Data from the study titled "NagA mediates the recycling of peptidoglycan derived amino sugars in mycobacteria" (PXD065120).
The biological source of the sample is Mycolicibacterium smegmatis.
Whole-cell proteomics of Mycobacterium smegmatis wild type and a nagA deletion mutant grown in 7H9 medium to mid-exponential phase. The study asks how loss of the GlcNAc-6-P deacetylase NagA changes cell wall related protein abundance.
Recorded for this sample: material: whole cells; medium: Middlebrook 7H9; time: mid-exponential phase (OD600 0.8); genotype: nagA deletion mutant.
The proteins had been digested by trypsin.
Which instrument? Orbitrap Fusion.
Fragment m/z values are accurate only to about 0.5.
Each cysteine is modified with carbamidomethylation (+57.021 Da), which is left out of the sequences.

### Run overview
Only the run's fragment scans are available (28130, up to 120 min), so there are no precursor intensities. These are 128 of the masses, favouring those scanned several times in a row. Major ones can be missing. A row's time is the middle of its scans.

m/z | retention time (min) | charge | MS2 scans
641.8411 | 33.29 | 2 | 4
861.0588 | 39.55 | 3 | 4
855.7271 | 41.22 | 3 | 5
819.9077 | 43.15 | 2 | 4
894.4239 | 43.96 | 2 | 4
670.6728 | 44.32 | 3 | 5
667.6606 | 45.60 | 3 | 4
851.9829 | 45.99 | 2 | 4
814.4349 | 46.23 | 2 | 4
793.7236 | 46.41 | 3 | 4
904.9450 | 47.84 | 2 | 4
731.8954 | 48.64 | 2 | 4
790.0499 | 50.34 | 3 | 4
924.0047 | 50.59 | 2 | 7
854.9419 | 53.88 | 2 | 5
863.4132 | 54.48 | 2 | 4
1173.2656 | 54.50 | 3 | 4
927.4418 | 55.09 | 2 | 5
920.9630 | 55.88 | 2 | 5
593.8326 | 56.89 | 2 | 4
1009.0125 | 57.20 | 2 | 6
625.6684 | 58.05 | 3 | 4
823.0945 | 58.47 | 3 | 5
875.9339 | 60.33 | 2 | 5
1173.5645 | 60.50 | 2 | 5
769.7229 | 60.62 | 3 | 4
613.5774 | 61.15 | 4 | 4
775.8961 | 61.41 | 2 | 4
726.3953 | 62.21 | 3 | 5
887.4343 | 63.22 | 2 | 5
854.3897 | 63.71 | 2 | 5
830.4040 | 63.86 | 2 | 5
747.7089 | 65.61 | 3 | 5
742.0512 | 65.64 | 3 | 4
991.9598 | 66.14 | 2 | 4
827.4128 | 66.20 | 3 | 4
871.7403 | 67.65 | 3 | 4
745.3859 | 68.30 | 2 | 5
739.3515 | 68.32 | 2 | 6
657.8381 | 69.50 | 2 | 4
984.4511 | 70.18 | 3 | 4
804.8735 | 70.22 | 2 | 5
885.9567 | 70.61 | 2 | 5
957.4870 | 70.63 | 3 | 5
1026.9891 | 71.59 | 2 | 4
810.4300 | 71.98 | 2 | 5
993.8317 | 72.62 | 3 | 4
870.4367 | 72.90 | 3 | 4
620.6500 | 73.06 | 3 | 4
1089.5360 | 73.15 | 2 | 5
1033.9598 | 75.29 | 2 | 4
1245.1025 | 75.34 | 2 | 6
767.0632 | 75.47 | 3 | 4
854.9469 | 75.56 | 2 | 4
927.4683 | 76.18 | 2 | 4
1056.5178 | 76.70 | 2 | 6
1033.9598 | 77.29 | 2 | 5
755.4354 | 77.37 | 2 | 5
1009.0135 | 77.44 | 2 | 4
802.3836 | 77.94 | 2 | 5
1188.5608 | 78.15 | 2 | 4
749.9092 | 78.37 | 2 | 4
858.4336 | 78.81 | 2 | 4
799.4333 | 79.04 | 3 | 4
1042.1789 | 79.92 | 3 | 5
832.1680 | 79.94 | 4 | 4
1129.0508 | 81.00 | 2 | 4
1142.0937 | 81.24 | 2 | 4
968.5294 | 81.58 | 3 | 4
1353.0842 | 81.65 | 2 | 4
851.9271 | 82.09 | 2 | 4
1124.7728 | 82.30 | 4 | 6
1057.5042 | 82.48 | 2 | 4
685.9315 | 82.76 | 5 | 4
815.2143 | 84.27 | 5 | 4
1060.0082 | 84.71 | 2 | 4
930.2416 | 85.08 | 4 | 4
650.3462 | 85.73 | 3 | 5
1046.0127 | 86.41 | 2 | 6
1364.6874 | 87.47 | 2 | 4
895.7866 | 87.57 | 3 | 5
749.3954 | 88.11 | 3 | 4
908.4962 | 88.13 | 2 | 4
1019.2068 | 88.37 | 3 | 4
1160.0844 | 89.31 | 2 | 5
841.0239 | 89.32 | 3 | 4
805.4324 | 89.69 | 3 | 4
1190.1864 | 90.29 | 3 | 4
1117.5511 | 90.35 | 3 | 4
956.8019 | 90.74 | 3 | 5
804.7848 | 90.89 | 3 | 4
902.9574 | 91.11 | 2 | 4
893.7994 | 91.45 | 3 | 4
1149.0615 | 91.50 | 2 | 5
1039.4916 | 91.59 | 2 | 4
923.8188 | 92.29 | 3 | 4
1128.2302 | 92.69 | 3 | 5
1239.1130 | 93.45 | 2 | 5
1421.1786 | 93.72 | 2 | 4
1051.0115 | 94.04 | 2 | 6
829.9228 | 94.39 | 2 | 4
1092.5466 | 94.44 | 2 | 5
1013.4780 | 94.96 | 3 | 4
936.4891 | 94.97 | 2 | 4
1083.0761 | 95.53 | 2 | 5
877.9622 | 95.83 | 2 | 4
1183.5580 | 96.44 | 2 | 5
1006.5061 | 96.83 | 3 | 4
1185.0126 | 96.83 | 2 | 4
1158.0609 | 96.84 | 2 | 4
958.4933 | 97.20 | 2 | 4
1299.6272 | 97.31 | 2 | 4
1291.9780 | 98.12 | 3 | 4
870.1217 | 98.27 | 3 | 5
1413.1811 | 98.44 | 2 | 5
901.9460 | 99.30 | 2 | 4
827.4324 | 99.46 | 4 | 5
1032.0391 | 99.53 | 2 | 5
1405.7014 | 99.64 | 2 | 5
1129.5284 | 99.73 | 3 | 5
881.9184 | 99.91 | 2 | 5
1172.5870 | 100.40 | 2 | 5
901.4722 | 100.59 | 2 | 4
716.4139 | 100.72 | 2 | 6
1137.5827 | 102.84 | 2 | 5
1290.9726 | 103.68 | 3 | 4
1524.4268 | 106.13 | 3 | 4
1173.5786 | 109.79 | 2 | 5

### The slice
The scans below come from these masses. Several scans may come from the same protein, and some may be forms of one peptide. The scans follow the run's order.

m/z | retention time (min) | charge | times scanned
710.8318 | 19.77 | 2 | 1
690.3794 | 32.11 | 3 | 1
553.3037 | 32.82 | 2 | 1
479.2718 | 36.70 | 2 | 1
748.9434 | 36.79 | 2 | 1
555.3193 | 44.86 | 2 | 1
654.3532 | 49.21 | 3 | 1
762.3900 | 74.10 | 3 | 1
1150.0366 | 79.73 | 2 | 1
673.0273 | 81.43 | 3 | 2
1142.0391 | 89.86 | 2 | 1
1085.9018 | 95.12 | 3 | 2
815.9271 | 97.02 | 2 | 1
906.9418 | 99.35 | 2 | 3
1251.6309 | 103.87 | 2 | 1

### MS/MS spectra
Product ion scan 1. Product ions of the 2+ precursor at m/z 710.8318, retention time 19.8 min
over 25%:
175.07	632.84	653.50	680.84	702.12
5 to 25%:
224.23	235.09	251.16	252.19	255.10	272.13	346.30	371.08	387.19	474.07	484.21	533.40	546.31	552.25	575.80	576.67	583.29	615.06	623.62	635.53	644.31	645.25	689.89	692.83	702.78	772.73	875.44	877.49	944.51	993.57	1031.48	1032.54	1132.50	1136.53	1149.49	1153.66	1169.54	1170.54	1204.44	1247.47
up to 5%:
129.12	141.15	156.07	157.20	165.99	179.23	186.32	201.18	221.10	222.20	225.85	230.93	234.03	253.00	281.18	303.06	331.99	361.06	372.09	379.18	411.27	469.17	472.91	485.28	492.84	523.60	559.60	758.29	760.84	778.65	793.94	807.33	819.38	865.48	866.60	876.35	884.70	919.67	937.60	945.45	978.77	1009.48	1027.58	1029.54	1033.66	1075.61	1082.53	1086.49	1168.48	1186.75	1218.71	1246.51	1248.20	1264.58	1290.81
Peak assignments:
175.07 y1+
1149.49 y10+
653.50 y11++
272.13 b2+
484.21 b4+
1246.51 b11+
1132.50 y10-NH3+
644.31 y11-H2O++
255.10 b2-NH3+
1032.54 a9+
702.12 p-H2O++
702.78 p-NH3++
485.28 b4+ 13C
Ranked matches:
1) DRPDEAGYRGER | 95%
From: Methionine synthase (metH, A0QZX6)

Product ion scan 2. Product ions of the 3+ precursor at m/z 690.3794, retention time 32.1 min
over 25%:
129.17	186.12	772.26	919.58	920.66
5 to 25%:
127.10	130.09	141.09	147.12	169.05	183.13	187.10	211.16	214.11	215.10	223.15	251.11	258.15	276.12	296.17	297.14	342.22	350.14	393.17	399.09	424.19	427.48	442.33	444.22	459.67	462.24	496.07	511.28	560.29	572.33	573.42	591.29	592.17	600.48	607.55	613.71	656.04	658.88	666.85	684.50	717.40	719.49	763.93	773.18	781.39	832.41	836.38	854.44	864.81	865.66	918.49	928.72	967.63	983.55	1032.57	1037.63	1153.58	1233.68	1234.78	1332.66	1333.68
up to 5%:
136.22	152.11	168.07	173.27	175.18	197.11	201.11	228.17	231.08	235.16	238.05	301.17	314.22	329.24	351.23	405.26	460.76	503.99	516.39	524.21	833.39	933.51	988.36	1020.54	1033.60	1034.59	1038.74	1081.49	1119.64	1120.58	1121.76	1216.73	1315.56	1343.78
Peak assignments:
147.12 y1+
276.12 y2+
405.26 y3+
462.24 y4+
591.29 y5+
296.17 y5++
832.41 y7+
919.58 y8+
1032.57 y9+
1119.64 y10+
560.29 y10++
1233.68 y11+
1332.66 y12+
772.26 y14++
864.81 y16++
928.72 y17++
214.11 b2+
342.22 b3+
1037.63 b10+
129.17 y1-H2O+
258.15 y2-H2O+
444.22 y4-H2O+
197.11 b2-NH3+
933.51 b9-NH3+
1020.54 b10-NH3+
186.12 a2+
314.22 a3+
719.49 b7-H2O+ or y6+
592.17 y5+ 13C
833.39 y7+ 13C
920.66 y8+ 13C
1033.60 y9+ 13C
1038.74 b10+ 13C
1234.78 y11+ 13C
1333.68 y12+ 13C
Ranked matches:
1) NVQGKPIVNSISLKEGEEK | 99%
From: Methionine synthase (metH, A0QZX6)

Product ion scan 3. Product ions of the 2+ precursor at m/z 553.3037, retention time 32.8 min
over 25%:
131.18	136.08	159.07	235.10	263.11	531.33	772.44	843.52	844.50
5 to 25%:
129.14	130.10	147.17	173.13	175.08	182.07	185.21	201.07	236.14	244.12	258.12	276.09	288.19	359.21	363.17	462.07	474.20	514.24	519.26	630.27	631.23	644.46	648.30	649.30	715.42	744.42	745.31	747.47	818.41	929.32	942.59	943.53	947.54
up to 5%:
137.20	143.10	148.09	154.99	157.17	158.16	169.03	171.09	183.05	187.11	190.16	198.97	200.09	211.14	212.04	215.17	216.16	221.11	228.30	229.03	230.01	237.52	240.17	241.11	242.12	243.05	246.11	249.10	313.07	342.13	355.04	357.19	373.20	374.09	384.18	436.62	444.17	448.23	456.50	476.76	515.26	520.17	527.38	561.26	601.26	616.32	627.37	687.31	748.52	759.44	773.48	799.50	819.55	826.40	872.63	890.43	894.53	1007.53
Peak assignments:
175.08 y1+
276.09 y2+
474.20 y4+
531.33 y5+
644.46 y6+
715.42 y7+
772.44 y8+
843.52 y9+
942.59 y10+
263.11 b2+
157.17 y1-H2O+
359.21 y3-H2O+
514.24 y5-NH3+
627.37 y6-NH3+
373.20 b4-H2O+
444.17 b5-H2O+
235.10 a2+
363.17 a4+
773.48 y8+ 13C
844.50 y9+ 13C
Ranked matches:
1) YVAGALGPTTR | 99%
From: Methionine synthase (metH, A0QZX6)

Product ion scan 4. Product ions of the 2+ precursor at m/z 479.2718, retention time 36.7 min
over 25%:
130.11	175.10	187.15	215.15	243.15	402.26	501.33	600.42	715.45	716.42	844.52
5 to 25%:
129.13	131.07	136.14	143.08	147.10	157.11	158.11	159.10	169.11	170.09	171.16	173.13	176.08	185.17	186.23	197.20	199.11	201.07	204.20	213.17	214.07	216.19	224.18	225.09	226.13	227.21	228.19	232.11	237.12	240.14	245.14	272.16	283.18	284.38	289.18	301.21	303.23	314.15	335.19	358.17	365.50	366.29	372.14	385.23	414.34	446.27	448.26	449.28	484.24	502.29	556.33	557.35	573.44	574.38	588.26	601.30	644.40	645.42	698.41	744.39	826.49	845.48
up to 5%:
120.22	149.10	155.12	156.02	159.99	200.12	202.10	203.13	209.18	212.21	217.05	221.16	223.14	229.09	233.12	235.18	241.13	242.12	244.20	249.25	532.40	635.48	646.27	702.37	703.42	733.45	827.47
Peak assignments:
175.10 y1+
289.18 y2+
402.26 y3+
501.33 y4+
600.42 y5+
715.45 y6+
844.52 y7+
243.15 b2+
358.17 b3+
556.33 b5+
157.11 y1-H2O+
272.16 y2-NH3+
385.23 y3-NH3+
698.41 y6-NH3+
826.49 y7-H2O+
225.09 b2-H2O+
215.15 a2+
502.29 y4+ 13C
601.30 y5+ 13C
716.42 y6+ 13C
845.48 y7+ 13C
Ranked matches:
1) IEDVVLNR | 99%
From: Methionine synthase (metH, A0QZX6)

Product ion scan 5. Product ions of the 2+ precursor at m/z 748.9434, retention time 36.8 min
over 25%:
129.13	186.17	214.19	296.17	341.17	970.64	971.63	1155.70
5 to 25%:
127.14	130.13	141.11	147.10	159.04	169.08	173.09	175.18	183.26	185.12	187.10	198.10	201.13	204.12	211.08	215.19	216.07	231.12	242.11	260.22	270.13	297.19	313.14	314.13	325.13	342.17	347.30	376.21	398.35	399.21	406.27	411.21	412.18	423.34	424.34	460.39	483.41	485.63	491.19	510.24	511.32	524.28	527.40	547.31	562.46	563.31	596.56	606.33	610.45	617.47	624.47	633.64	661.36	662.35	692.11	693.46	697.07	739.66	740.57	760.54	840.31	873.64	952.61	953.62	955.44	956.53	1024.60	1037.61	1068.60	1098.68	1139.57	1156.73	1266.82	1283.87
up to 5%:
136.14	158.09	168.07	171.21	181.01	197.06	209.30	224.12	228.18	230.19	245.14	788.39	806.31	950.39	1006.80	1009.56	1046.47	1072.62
Compared with scan 2, the neutral mass is about 572.24 Da lighter. Shared peaks include that scan's b2+, b3+, b10+ and y1+. Shifted by that mass: that scan's y7+ to 260.22 (y2+ here), y8+ to 347.30 (y3+ here), y9+ to 460.39 (y4+ here), y10+ to 547.31 (y5+ here), y11+ to 661.36 (y6+ here).
Peak assignments:
147.10 y1+
260.22 y2+
347.30 y3+
460.39 y4+
547.31 y5+
661.36 y6+
760.54 y7+
873.64 y8+
970.64 y9+
1098.68 y10+
1155.70 y11+
1283.87 y12+
692.11 y13++
214.19 b2+
342.17 b3+
399.21 b4+
527.40 b5+
624.47 b6+
1037.61 b10+
129.13 y1-H2O+
242.11 y2-H2O+
952.61 y9-H2O+
953.62 y9-NH3+
1266.82 y12-NH3+
197.06 b2-NH3+
325.13 b3-NH3+
510.24 b5-NH3+
606.33 b6-H2O+
186.17 a2+
1009.56 a10+
662.35 y6+ 13C
971.63 y9+ 13C
1156.73 y11+ 13C
Ranked matches:
1) NVQGKPIVNSISLK | 99%
From: Methionine synthase (metH, A0QZX6)

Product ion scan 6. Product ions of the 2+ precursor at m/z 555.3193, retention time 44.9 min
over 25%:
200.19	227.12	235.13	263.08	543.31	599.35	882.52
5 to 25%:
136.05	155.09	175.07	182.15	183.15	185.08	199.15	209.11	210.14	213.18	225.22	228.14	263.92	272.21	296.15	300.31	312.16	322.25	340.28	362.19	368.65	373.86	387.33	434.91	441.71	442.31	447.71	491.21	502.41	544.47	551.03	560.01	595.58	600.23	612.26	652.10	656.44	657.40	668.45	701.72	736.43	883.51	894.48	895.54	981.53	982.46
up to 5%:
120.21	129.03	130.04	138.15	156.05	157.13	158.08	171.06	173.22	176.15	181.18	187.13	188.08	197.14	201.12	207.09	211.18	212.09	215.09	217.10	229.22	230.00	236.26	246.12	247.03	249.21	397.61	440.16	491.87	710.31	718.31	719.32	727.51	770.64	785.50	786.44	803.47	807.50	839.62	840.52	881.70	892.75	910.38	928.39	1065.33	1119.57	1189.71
Peak assignments:
175.07 y1+
543.31 y5+
272.21 y5++
656.44 y6+
785.50 y7+
882.52 y8+
441.71 y8++
981.53 y9+
228.14 b2+
157.13 y1-H2O+
158.08 y1-NH3+
263.08 y5-H2O++
200.19 a2+
544.47 y5+ 13C
657.40 y6+ 13C
883.51 y8+ 13C
982.46 y9+ 13C
Ranked matches:
1) QVPEIPVATR | 98%
From: Methionine synthase (metH, A0QZX6)

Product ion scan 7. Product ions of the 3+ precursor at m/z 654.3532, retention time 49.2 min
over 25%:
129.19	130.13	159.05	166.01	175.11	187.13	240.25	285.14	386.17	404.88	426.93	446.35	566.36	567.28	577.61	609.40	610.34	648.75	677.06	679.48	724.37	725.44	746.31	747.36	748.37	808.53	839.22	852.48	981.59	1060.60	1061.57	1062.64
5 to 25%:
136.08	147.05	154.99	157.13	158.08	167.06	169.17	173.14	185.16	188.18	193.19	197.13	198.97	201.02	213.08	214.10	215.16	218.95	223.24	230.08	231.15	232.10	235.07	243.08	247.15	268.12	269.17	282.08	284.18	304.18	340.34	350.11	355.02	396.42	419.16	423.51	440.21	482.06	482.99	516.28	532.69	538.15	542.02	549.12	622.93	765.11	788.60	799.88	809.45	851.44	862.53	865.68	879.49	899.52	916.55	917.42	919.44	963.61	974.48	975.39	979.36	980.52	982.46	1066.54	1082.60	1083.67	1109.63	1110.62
Peak assignments:
175.11 y1+
446.35 y4+
609.40 y5+
724.37 y6+
852.48 y7+
426.93 y7++
981.59 y8+
1082.60 y9+
542.02 y9++
577.61 y10++
839.22 y15++
285.14 b2+
566.36 b5+
679.48 b6+
340.34 b6++
808.53 b7+
404.88 b7++
879.49 b8+
440.21 b8++
1109.63 b10+
677.06 b12++
157.13 y1-H2O+
158.08 y1-NH3+
268.12 b2-NH3+
648.75 p-H2O+++
136.08 immonium Y
567.28 b5+ 13C
610.34 y5+ 13C
725.44 y6+ 13C
809.45 b7+ 13C
982.46 y8+ 13C
1083.67 y9+ 13C
1110.62 b10+ 13C
Ranked matches:
1) QRPALLEATEKDYASLR | 99%
From: Methionine synthase (metH, A0QZX6)

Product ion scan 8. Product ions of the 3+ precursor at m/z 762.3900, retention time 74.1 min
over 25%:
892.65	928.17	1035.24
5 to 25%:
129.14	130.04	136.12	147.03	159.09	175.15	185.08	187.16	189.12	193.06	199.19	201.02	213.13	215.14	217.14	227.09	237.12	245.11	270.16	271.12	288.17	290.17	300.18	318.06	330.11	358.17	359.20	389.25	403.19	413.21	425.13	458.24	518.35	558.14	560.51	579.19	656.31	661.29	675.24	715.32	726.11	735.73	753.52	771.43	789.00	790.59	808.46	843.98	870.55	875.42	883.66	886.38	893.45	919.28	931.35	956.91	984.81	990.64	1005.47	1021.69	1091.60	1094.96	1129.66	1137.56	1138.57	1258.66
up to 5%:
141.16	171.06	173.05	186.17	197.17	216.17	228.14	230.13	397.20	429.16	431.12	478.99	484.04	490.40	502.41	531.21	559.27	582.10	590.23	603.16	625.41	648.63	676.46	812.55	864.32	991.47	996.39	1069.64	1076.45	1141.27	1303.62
Peak assignments:
175.15 y1+
288.17 y2+
359.20 y3+
715.32 y7+
931.35 y9+
1091.60 y10+
1303.62 y12+
843.98 y15++
892.65 y16++
928.17 y17++
984.81 y18++
1035.24 y19++
217.14 b2+
318.06 b3+
431.12 b4+
270.16 y2-H2O+
189.12 a2+
290.17 a3+
300.18 b3-H2O+ or b6++
413.21 b4-H2O+ or y4-NH3+
Ranked matches:
1) SETLAPNIRPDCTDALTAALR | 99%
From: Methionine synthase (metH, A0QZX6)

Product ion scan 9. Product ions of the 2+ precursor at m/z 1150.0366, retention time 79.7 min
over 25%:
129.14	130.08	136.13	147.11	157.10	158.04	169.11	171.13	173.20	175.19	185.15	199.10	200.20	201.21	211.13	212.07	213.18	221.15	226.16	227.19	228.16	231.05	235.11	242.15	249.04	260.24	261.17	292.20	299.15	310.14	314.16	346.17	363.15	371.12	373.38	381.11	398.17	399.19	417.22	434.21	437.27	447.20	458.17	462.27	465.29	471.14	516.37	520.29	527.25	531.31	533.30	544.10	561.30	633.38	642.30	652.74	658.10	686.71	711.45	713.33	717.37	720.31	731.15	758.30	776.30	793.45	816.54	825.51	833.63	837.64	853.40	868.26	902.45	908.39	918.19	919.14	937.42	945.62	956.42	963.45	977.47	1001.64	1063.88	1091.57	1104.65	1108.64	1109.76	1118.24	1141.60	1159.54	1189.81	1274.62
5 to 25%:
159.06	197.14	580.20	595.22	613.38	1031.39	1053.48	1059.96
Peak assignments:
175.19 y1+
417.22 y3+
531.31 y4+
717.37 y6+
902.45 y8+
1159.54 y10+
580.20 y10++
1274.62 y11+
711.45 y12++
221.15 b2+
292.20 b3+
363.15 b4+
462.27 b5+
561.30 b6+
157.10 y1-H2O+
642.30 b7-H2O+
Ranked matches:
1) YGAAVVVM[Oxidation]AFDEQGQADNLER | 99%
From: Methionine synthase (metH, A0QZX6)

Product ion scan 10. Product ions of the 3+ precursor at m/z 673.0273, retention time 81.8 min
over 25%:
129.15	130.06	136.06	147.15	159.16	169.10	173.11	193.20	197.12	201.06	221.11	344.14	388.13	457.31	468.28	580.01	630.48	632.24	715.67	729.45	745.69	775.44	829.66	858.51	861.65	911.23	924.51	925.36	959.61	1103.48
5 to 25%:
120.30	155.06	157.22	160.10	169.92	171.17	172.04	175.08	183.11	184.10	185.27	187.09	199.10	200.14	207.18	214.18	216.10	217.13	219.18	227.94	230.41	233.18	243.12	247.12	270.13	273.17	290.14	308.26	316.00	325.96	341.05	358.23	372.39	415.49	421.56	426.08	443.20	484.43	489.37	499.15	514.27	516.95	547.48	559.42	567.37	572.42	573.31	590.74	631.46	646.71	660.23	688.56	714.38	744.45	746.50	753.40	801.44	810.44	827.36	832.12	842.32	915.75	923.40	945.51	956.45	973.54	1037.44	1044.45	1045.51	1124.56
Peak assignments:
147.15 y1+
388.13 y4+
729.45 y7+
858.51 y8+
861.65 y15++
911.23 y16++
959.61 y17++
197.12 b2+
443.20 b4+
973.54 b9+
129.15 y1-H2O+
827.36 b8-H2O+
169.10 a2+
630.48 y6+ or y11++
159.16 immonium W
Ranked matches:
1) VPVM[Oxidation]IDSSKWEVIEAGLK | 99%
From: Methionine synthase (metH, A0QZX6)

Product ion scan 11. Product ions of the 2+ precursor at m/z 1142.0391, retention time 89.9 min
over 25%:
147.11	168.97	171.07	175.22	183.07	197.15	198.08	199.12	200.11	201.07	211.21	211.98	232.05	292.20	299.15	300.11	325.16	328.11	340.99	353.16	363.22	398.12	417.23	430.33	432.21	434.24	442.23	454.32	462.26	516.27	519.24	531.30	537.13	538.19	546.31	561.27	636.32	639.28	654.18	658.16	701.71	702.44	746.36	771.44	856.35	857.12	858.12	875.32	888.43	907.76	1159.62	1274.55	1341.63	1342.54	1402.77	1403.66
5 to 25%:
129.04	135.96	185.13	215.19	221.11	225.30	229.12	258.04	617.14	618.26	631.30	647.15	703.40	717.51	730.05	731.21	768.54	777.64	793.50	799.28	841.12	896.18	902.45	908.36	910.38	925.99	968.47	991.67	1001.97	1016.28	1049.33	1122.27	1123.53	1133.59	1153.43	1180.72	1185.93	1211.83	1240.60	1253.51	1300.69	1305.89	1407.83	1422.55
Compared with scan 9, this peptide measures about 15.99 Da lighter. Shared peaks include that scan's b6+, y1+, y3+, y4+, y6+, y8+, y10+ and y11+.
Peak assignments:
175.22 y1+
417.23 y3+
531.30 y4+
717.51 y6+
902.45 y8+
1159.62 y10+
1274.55 y11+
221.11 b2+
292.20 b3+
363.22 b4+
462.26 b5+
561.27 b6+
1253.51 b12+
434.24 a5+
Ranked matches:
1) YGAAVVVMAFDEQGQADNLER | 99%
From: Methionine synthase (metH, A0QZX6)

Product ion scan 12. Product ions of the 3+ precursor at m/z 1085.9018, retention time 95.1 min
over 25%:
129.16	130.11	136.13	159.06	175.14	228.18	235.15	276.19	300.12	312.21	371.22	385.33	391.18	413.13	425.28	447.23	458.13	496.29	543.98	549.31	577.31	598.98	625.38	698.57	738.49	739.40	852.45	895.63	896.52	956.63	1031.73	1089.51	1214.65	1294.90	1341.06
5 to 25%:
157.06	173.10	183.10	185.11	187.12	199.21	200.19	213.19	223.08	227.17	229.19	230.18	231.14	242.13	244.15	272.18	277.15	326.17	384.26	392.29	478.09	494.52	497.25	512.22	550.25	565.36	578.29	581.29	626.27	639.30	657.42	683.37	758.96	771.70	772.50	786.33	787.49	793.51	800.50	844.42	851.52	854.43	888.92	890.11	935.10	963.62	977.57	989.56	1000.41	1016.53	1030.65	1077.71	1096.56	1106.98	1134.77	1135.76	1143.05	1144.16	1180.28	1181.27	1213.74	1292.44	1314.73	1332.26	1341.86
Peak assignments:
175.14 y1+
312.21 y2+
425.28 y3+
213.19 y3++
496.29 y4+
625.38 y5+
738.49 y6+
851.52 y7+
1213.74 y10+
1314.73 y11+
771.70 y13++
276.19 b2+
391.18 b3+
577.31 b4+
989.56 b8+
1134.77 b20++
549.31 a4+
159.06 immonium W
Ranked matches:
1) FKDWPSDLVGNNDLLNLTQPHIIEAIHR | 99%
From: Methionine synthase (metH, A0QZX6)

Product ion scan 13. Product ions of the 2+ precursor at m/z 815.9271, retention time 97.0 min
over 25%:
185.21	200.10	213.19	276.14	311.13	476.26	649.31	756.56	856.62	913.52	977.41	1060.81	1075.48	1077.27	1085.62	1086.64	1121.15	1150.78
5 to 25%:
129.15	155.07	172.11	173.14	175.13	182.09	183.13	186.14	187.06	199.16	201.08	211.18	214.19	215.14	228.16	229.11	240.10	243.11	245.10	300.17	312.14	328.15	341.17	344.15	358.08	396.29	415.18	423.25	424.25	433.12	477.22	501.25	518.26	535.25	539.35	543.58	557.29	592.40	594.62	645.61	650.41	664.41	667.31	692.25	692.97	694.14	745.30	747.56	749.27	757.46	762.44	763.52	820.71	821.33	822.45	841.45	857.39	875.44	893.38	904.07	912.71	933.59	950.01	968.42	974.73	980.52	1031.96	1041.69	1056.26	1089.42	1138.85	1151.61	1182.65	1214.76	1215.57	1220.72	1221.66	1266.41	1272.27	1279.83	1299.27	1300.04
Peak assignments:
175.13 y1+
535.25 y5+
592.40 y6+
649.31 y7+
762.44 y8+
875.44 y9+
1085.62 y11+
543.58 y11++
433.12 b4+
756.56 b7+
245.10 y2-NH3+
300.17 b3-H2O+
415.18 b4-H2O+
518.26 a5+ or y5-NH3+
650.41 y7+ 13C
757.46 b7+ 13C
763.52 y8+ 13C
1086.64 y11+ 13C
Ranked matches:
1) EGMDIPLLIGGATTSR | 99%
From: Methionine synthase (metH, A0QZX6)

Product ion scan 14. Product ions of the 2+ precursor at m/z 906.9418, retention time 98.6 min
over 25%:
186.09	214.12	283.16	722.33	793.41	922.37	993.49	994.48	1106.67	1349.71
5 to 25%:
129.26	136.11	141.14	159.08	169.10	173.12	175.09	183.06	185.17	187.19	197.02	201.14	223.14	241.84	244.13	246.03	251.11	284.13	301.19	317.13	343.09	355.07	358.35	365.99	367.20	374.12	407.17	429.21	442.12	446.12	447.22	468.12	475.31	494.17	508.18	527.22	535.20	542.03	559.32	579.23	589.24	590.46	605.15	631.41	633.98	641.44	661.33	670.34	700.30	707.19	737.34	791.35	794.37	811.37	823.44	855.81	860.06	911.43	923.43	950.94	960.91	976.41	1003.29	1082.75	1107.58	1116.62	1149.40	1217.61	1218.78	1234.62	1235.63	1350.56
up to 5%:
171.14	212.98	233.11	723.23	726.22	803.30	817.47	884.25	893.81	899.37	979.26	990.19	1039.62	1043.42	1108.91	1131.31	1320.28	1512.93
Peak assignments:
175.09 y1+
246.03 y2+
317.13 y3+
559.32 y5+
722.33 y6+
793.41 y7+
922.37 y8+
993.49 y9+
1106.67 y10+
1234.62 y11+
1349.71 y12+
214.12 b2+
301.19 b3+
579.23 b5+
707.19 b6+
429.21 y4-NH3+
976.41 y9-NH3+
1217.61 y11-NH3+
197.02 b2-NH3+
283.16 b3-H2O+
803.30 b7-NH3+
186.09 a2+
446.12 y4+ or b4-H2O+
136.11 immonium Y
723.23 y6+ 13C
794.37 y7+ 13C
923.43 y8+ 13C
994.48 y9+ 13C
1107.58 y10+ 13C
1235.63 y11+ 13C
Ranked matches:
1) NVSYDQLAEAYLEAAR | 99%
From: Methionine synthase (metH, A0QZX6)

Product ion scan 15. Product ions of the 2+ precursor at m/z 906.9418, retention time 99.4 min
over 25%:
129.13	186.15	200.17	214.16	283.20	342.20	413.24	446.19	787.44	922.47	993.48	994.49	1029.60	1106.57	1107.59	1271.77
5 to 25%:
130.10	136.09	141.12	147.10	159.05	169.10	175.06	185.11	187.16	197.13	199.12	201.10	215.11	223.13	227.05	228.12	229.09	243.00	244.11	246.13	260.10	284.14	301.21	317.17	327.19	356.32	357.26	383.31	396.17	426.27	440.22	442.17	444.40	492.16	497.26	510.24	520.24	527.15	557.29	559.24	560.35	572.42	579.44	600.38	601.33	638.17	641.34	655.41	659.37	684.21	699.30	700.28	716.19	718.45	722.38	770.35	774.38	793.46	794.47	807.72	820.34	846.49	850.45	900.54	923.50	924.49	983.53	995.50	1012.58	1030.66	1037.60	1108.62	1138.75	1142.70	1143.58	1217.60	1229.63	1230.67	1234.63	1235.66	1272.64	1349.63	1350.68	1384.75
Same precursor as scan 14. Shared peaks include that scan's y5+, y6+, y7+, y8+, y9+, y10+, y11+ and y12+.
Peak assignments:
175.06 y1+
246.13 y2+
317.17 y3+
559.24 y5+
722.38 y6+
793.46 y7+
922.47 y8+
993.48 y9+
497.26 y9++
1106.57 y10+
1234.63 y11+
1349.63 y12+
214.16 b2+
301.21 b3+
820.34 b7+
1217.60 y11-NH3+
197.13 b2-NH3+
283.20 b3-H2O+
186.15 a2+
446.19 y4+ or b4-H2O+
136.09 immonium Y
923.50 y8+ 13C
994.49 y9+ 13C
1235.66 y11+ 13C
Ranked matches:
1) NVSYDQLAEAYLEAAR | 99%
From: Methionine synthase (metH, A0QZX6)

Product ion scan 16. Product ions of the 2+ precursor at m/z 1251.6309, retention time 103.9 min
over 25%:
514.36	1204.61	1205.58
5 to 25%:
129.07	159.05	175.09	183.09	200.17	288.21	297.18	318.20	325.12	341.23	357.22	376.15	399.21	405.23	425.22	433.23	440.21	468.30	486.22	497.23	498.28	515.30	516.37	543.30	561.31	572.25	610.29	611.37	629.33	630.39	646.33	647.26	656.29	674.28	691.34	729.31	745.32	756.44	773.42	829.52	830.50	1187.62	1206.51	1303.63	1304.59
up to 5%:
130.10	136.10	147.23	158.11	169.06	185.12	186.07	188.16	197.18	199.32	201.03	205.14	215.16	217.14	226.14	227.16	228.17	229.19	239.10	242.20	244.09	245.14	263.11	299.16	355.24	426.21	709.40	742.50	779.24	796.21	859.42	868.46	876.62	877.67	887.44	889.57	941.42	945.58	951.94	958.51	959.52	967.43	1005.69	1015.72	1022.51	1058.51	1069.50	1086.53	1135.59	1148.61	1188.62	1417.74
Peak assignments:
175.09 y1+
288.21 y2+
514.36 y4+
629.33 y5+
742.50 y6+
829.52 y7+
1204.61 y10+
1303.63 y11+
129.07 b2+
242.20 b3+
357.22 b4+
561.31 b6+
674.28 b7+
773.42 b8+
887.44 b9+
958.51 b10+
1086.53 b12+
158.11 y1-NH3+
399.21 y3-H2O+
497.23 y4-NH3+
486.22 b5-H2O+
543.30 b6-H2O+
656.29 b7-H2O+
941.42 b10-NH3+
1069.50 b12-NH3+
646.33 a7+
745.32 a8+
859.42 a9+
1058.51 a12+
136.10 immonium Y
498.28 y4-NH3+ 13C
515.30 y4+ 13C
830.50 y7+ 13C
959.52 b10+ 13C
1205.58 y10+ 13C
1304.59 y11+ 13C
Ranked matches:
1) AGLDM[Oxidation]GIVNAGALVPYDSIDPELR | 99%
From: Methionine synthase (metH, A0QZX6)

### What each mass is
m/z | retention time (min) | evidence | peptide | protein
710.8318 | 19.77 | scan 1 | DRPDEAGYRGER | metH
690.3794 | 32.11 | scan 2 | NVQGKPIVNSISLKEGEEK | metH
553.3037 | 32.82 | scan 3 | YVAGALGPTTR | metH
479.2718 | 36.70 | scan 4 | IEDVVLNR | metH
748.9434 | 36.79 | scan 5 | NVQGKPIVNSISLK | metH
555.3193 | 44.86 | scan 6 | QVPEIPVATR | metH
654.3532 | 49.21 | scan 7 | QRPALLEATEKDYASLR | metH
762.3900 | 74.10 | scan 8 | SETLAPNIRPDCTDALTAALR | metH
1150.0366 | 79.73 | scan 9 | YGAAVVVM[Oxidation]AFDEQGQADNLER | metH
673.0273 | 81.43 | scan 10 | VPVM[Oxidation]IDSSKWEVIEAGLK | metH
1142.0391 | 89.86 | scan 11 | YGAAVVVMAFDEQGQADNLER | metH
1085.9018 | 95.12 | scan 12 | FKDWPSDLVGNNDLLNLTQPHIIEAIHR | metH
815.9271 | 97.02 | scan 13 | EGMDIPLLIGGATTSR | metH
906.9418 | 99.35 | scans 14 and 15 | NVSYDQLAEAYLEAAR | metH
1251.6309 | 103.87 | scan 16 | AGLDM[Oxidation]GIVNAGALVPYDSIDPELR | metH

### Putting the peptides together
- Scans 1, 2, 3, 4, 5, 6, 7, 8, 9, 10, 11, 12, 13, 14, 15 and 16: 14 peptides of Methionine synthase (metH, A0QZX6). These scans cover residues 6-26, 43-82, 139-149, 164-179, 343-352, 440-476, 487-507, 601-624, 627-634, 840-855 and 891-907 of its 1246 residues.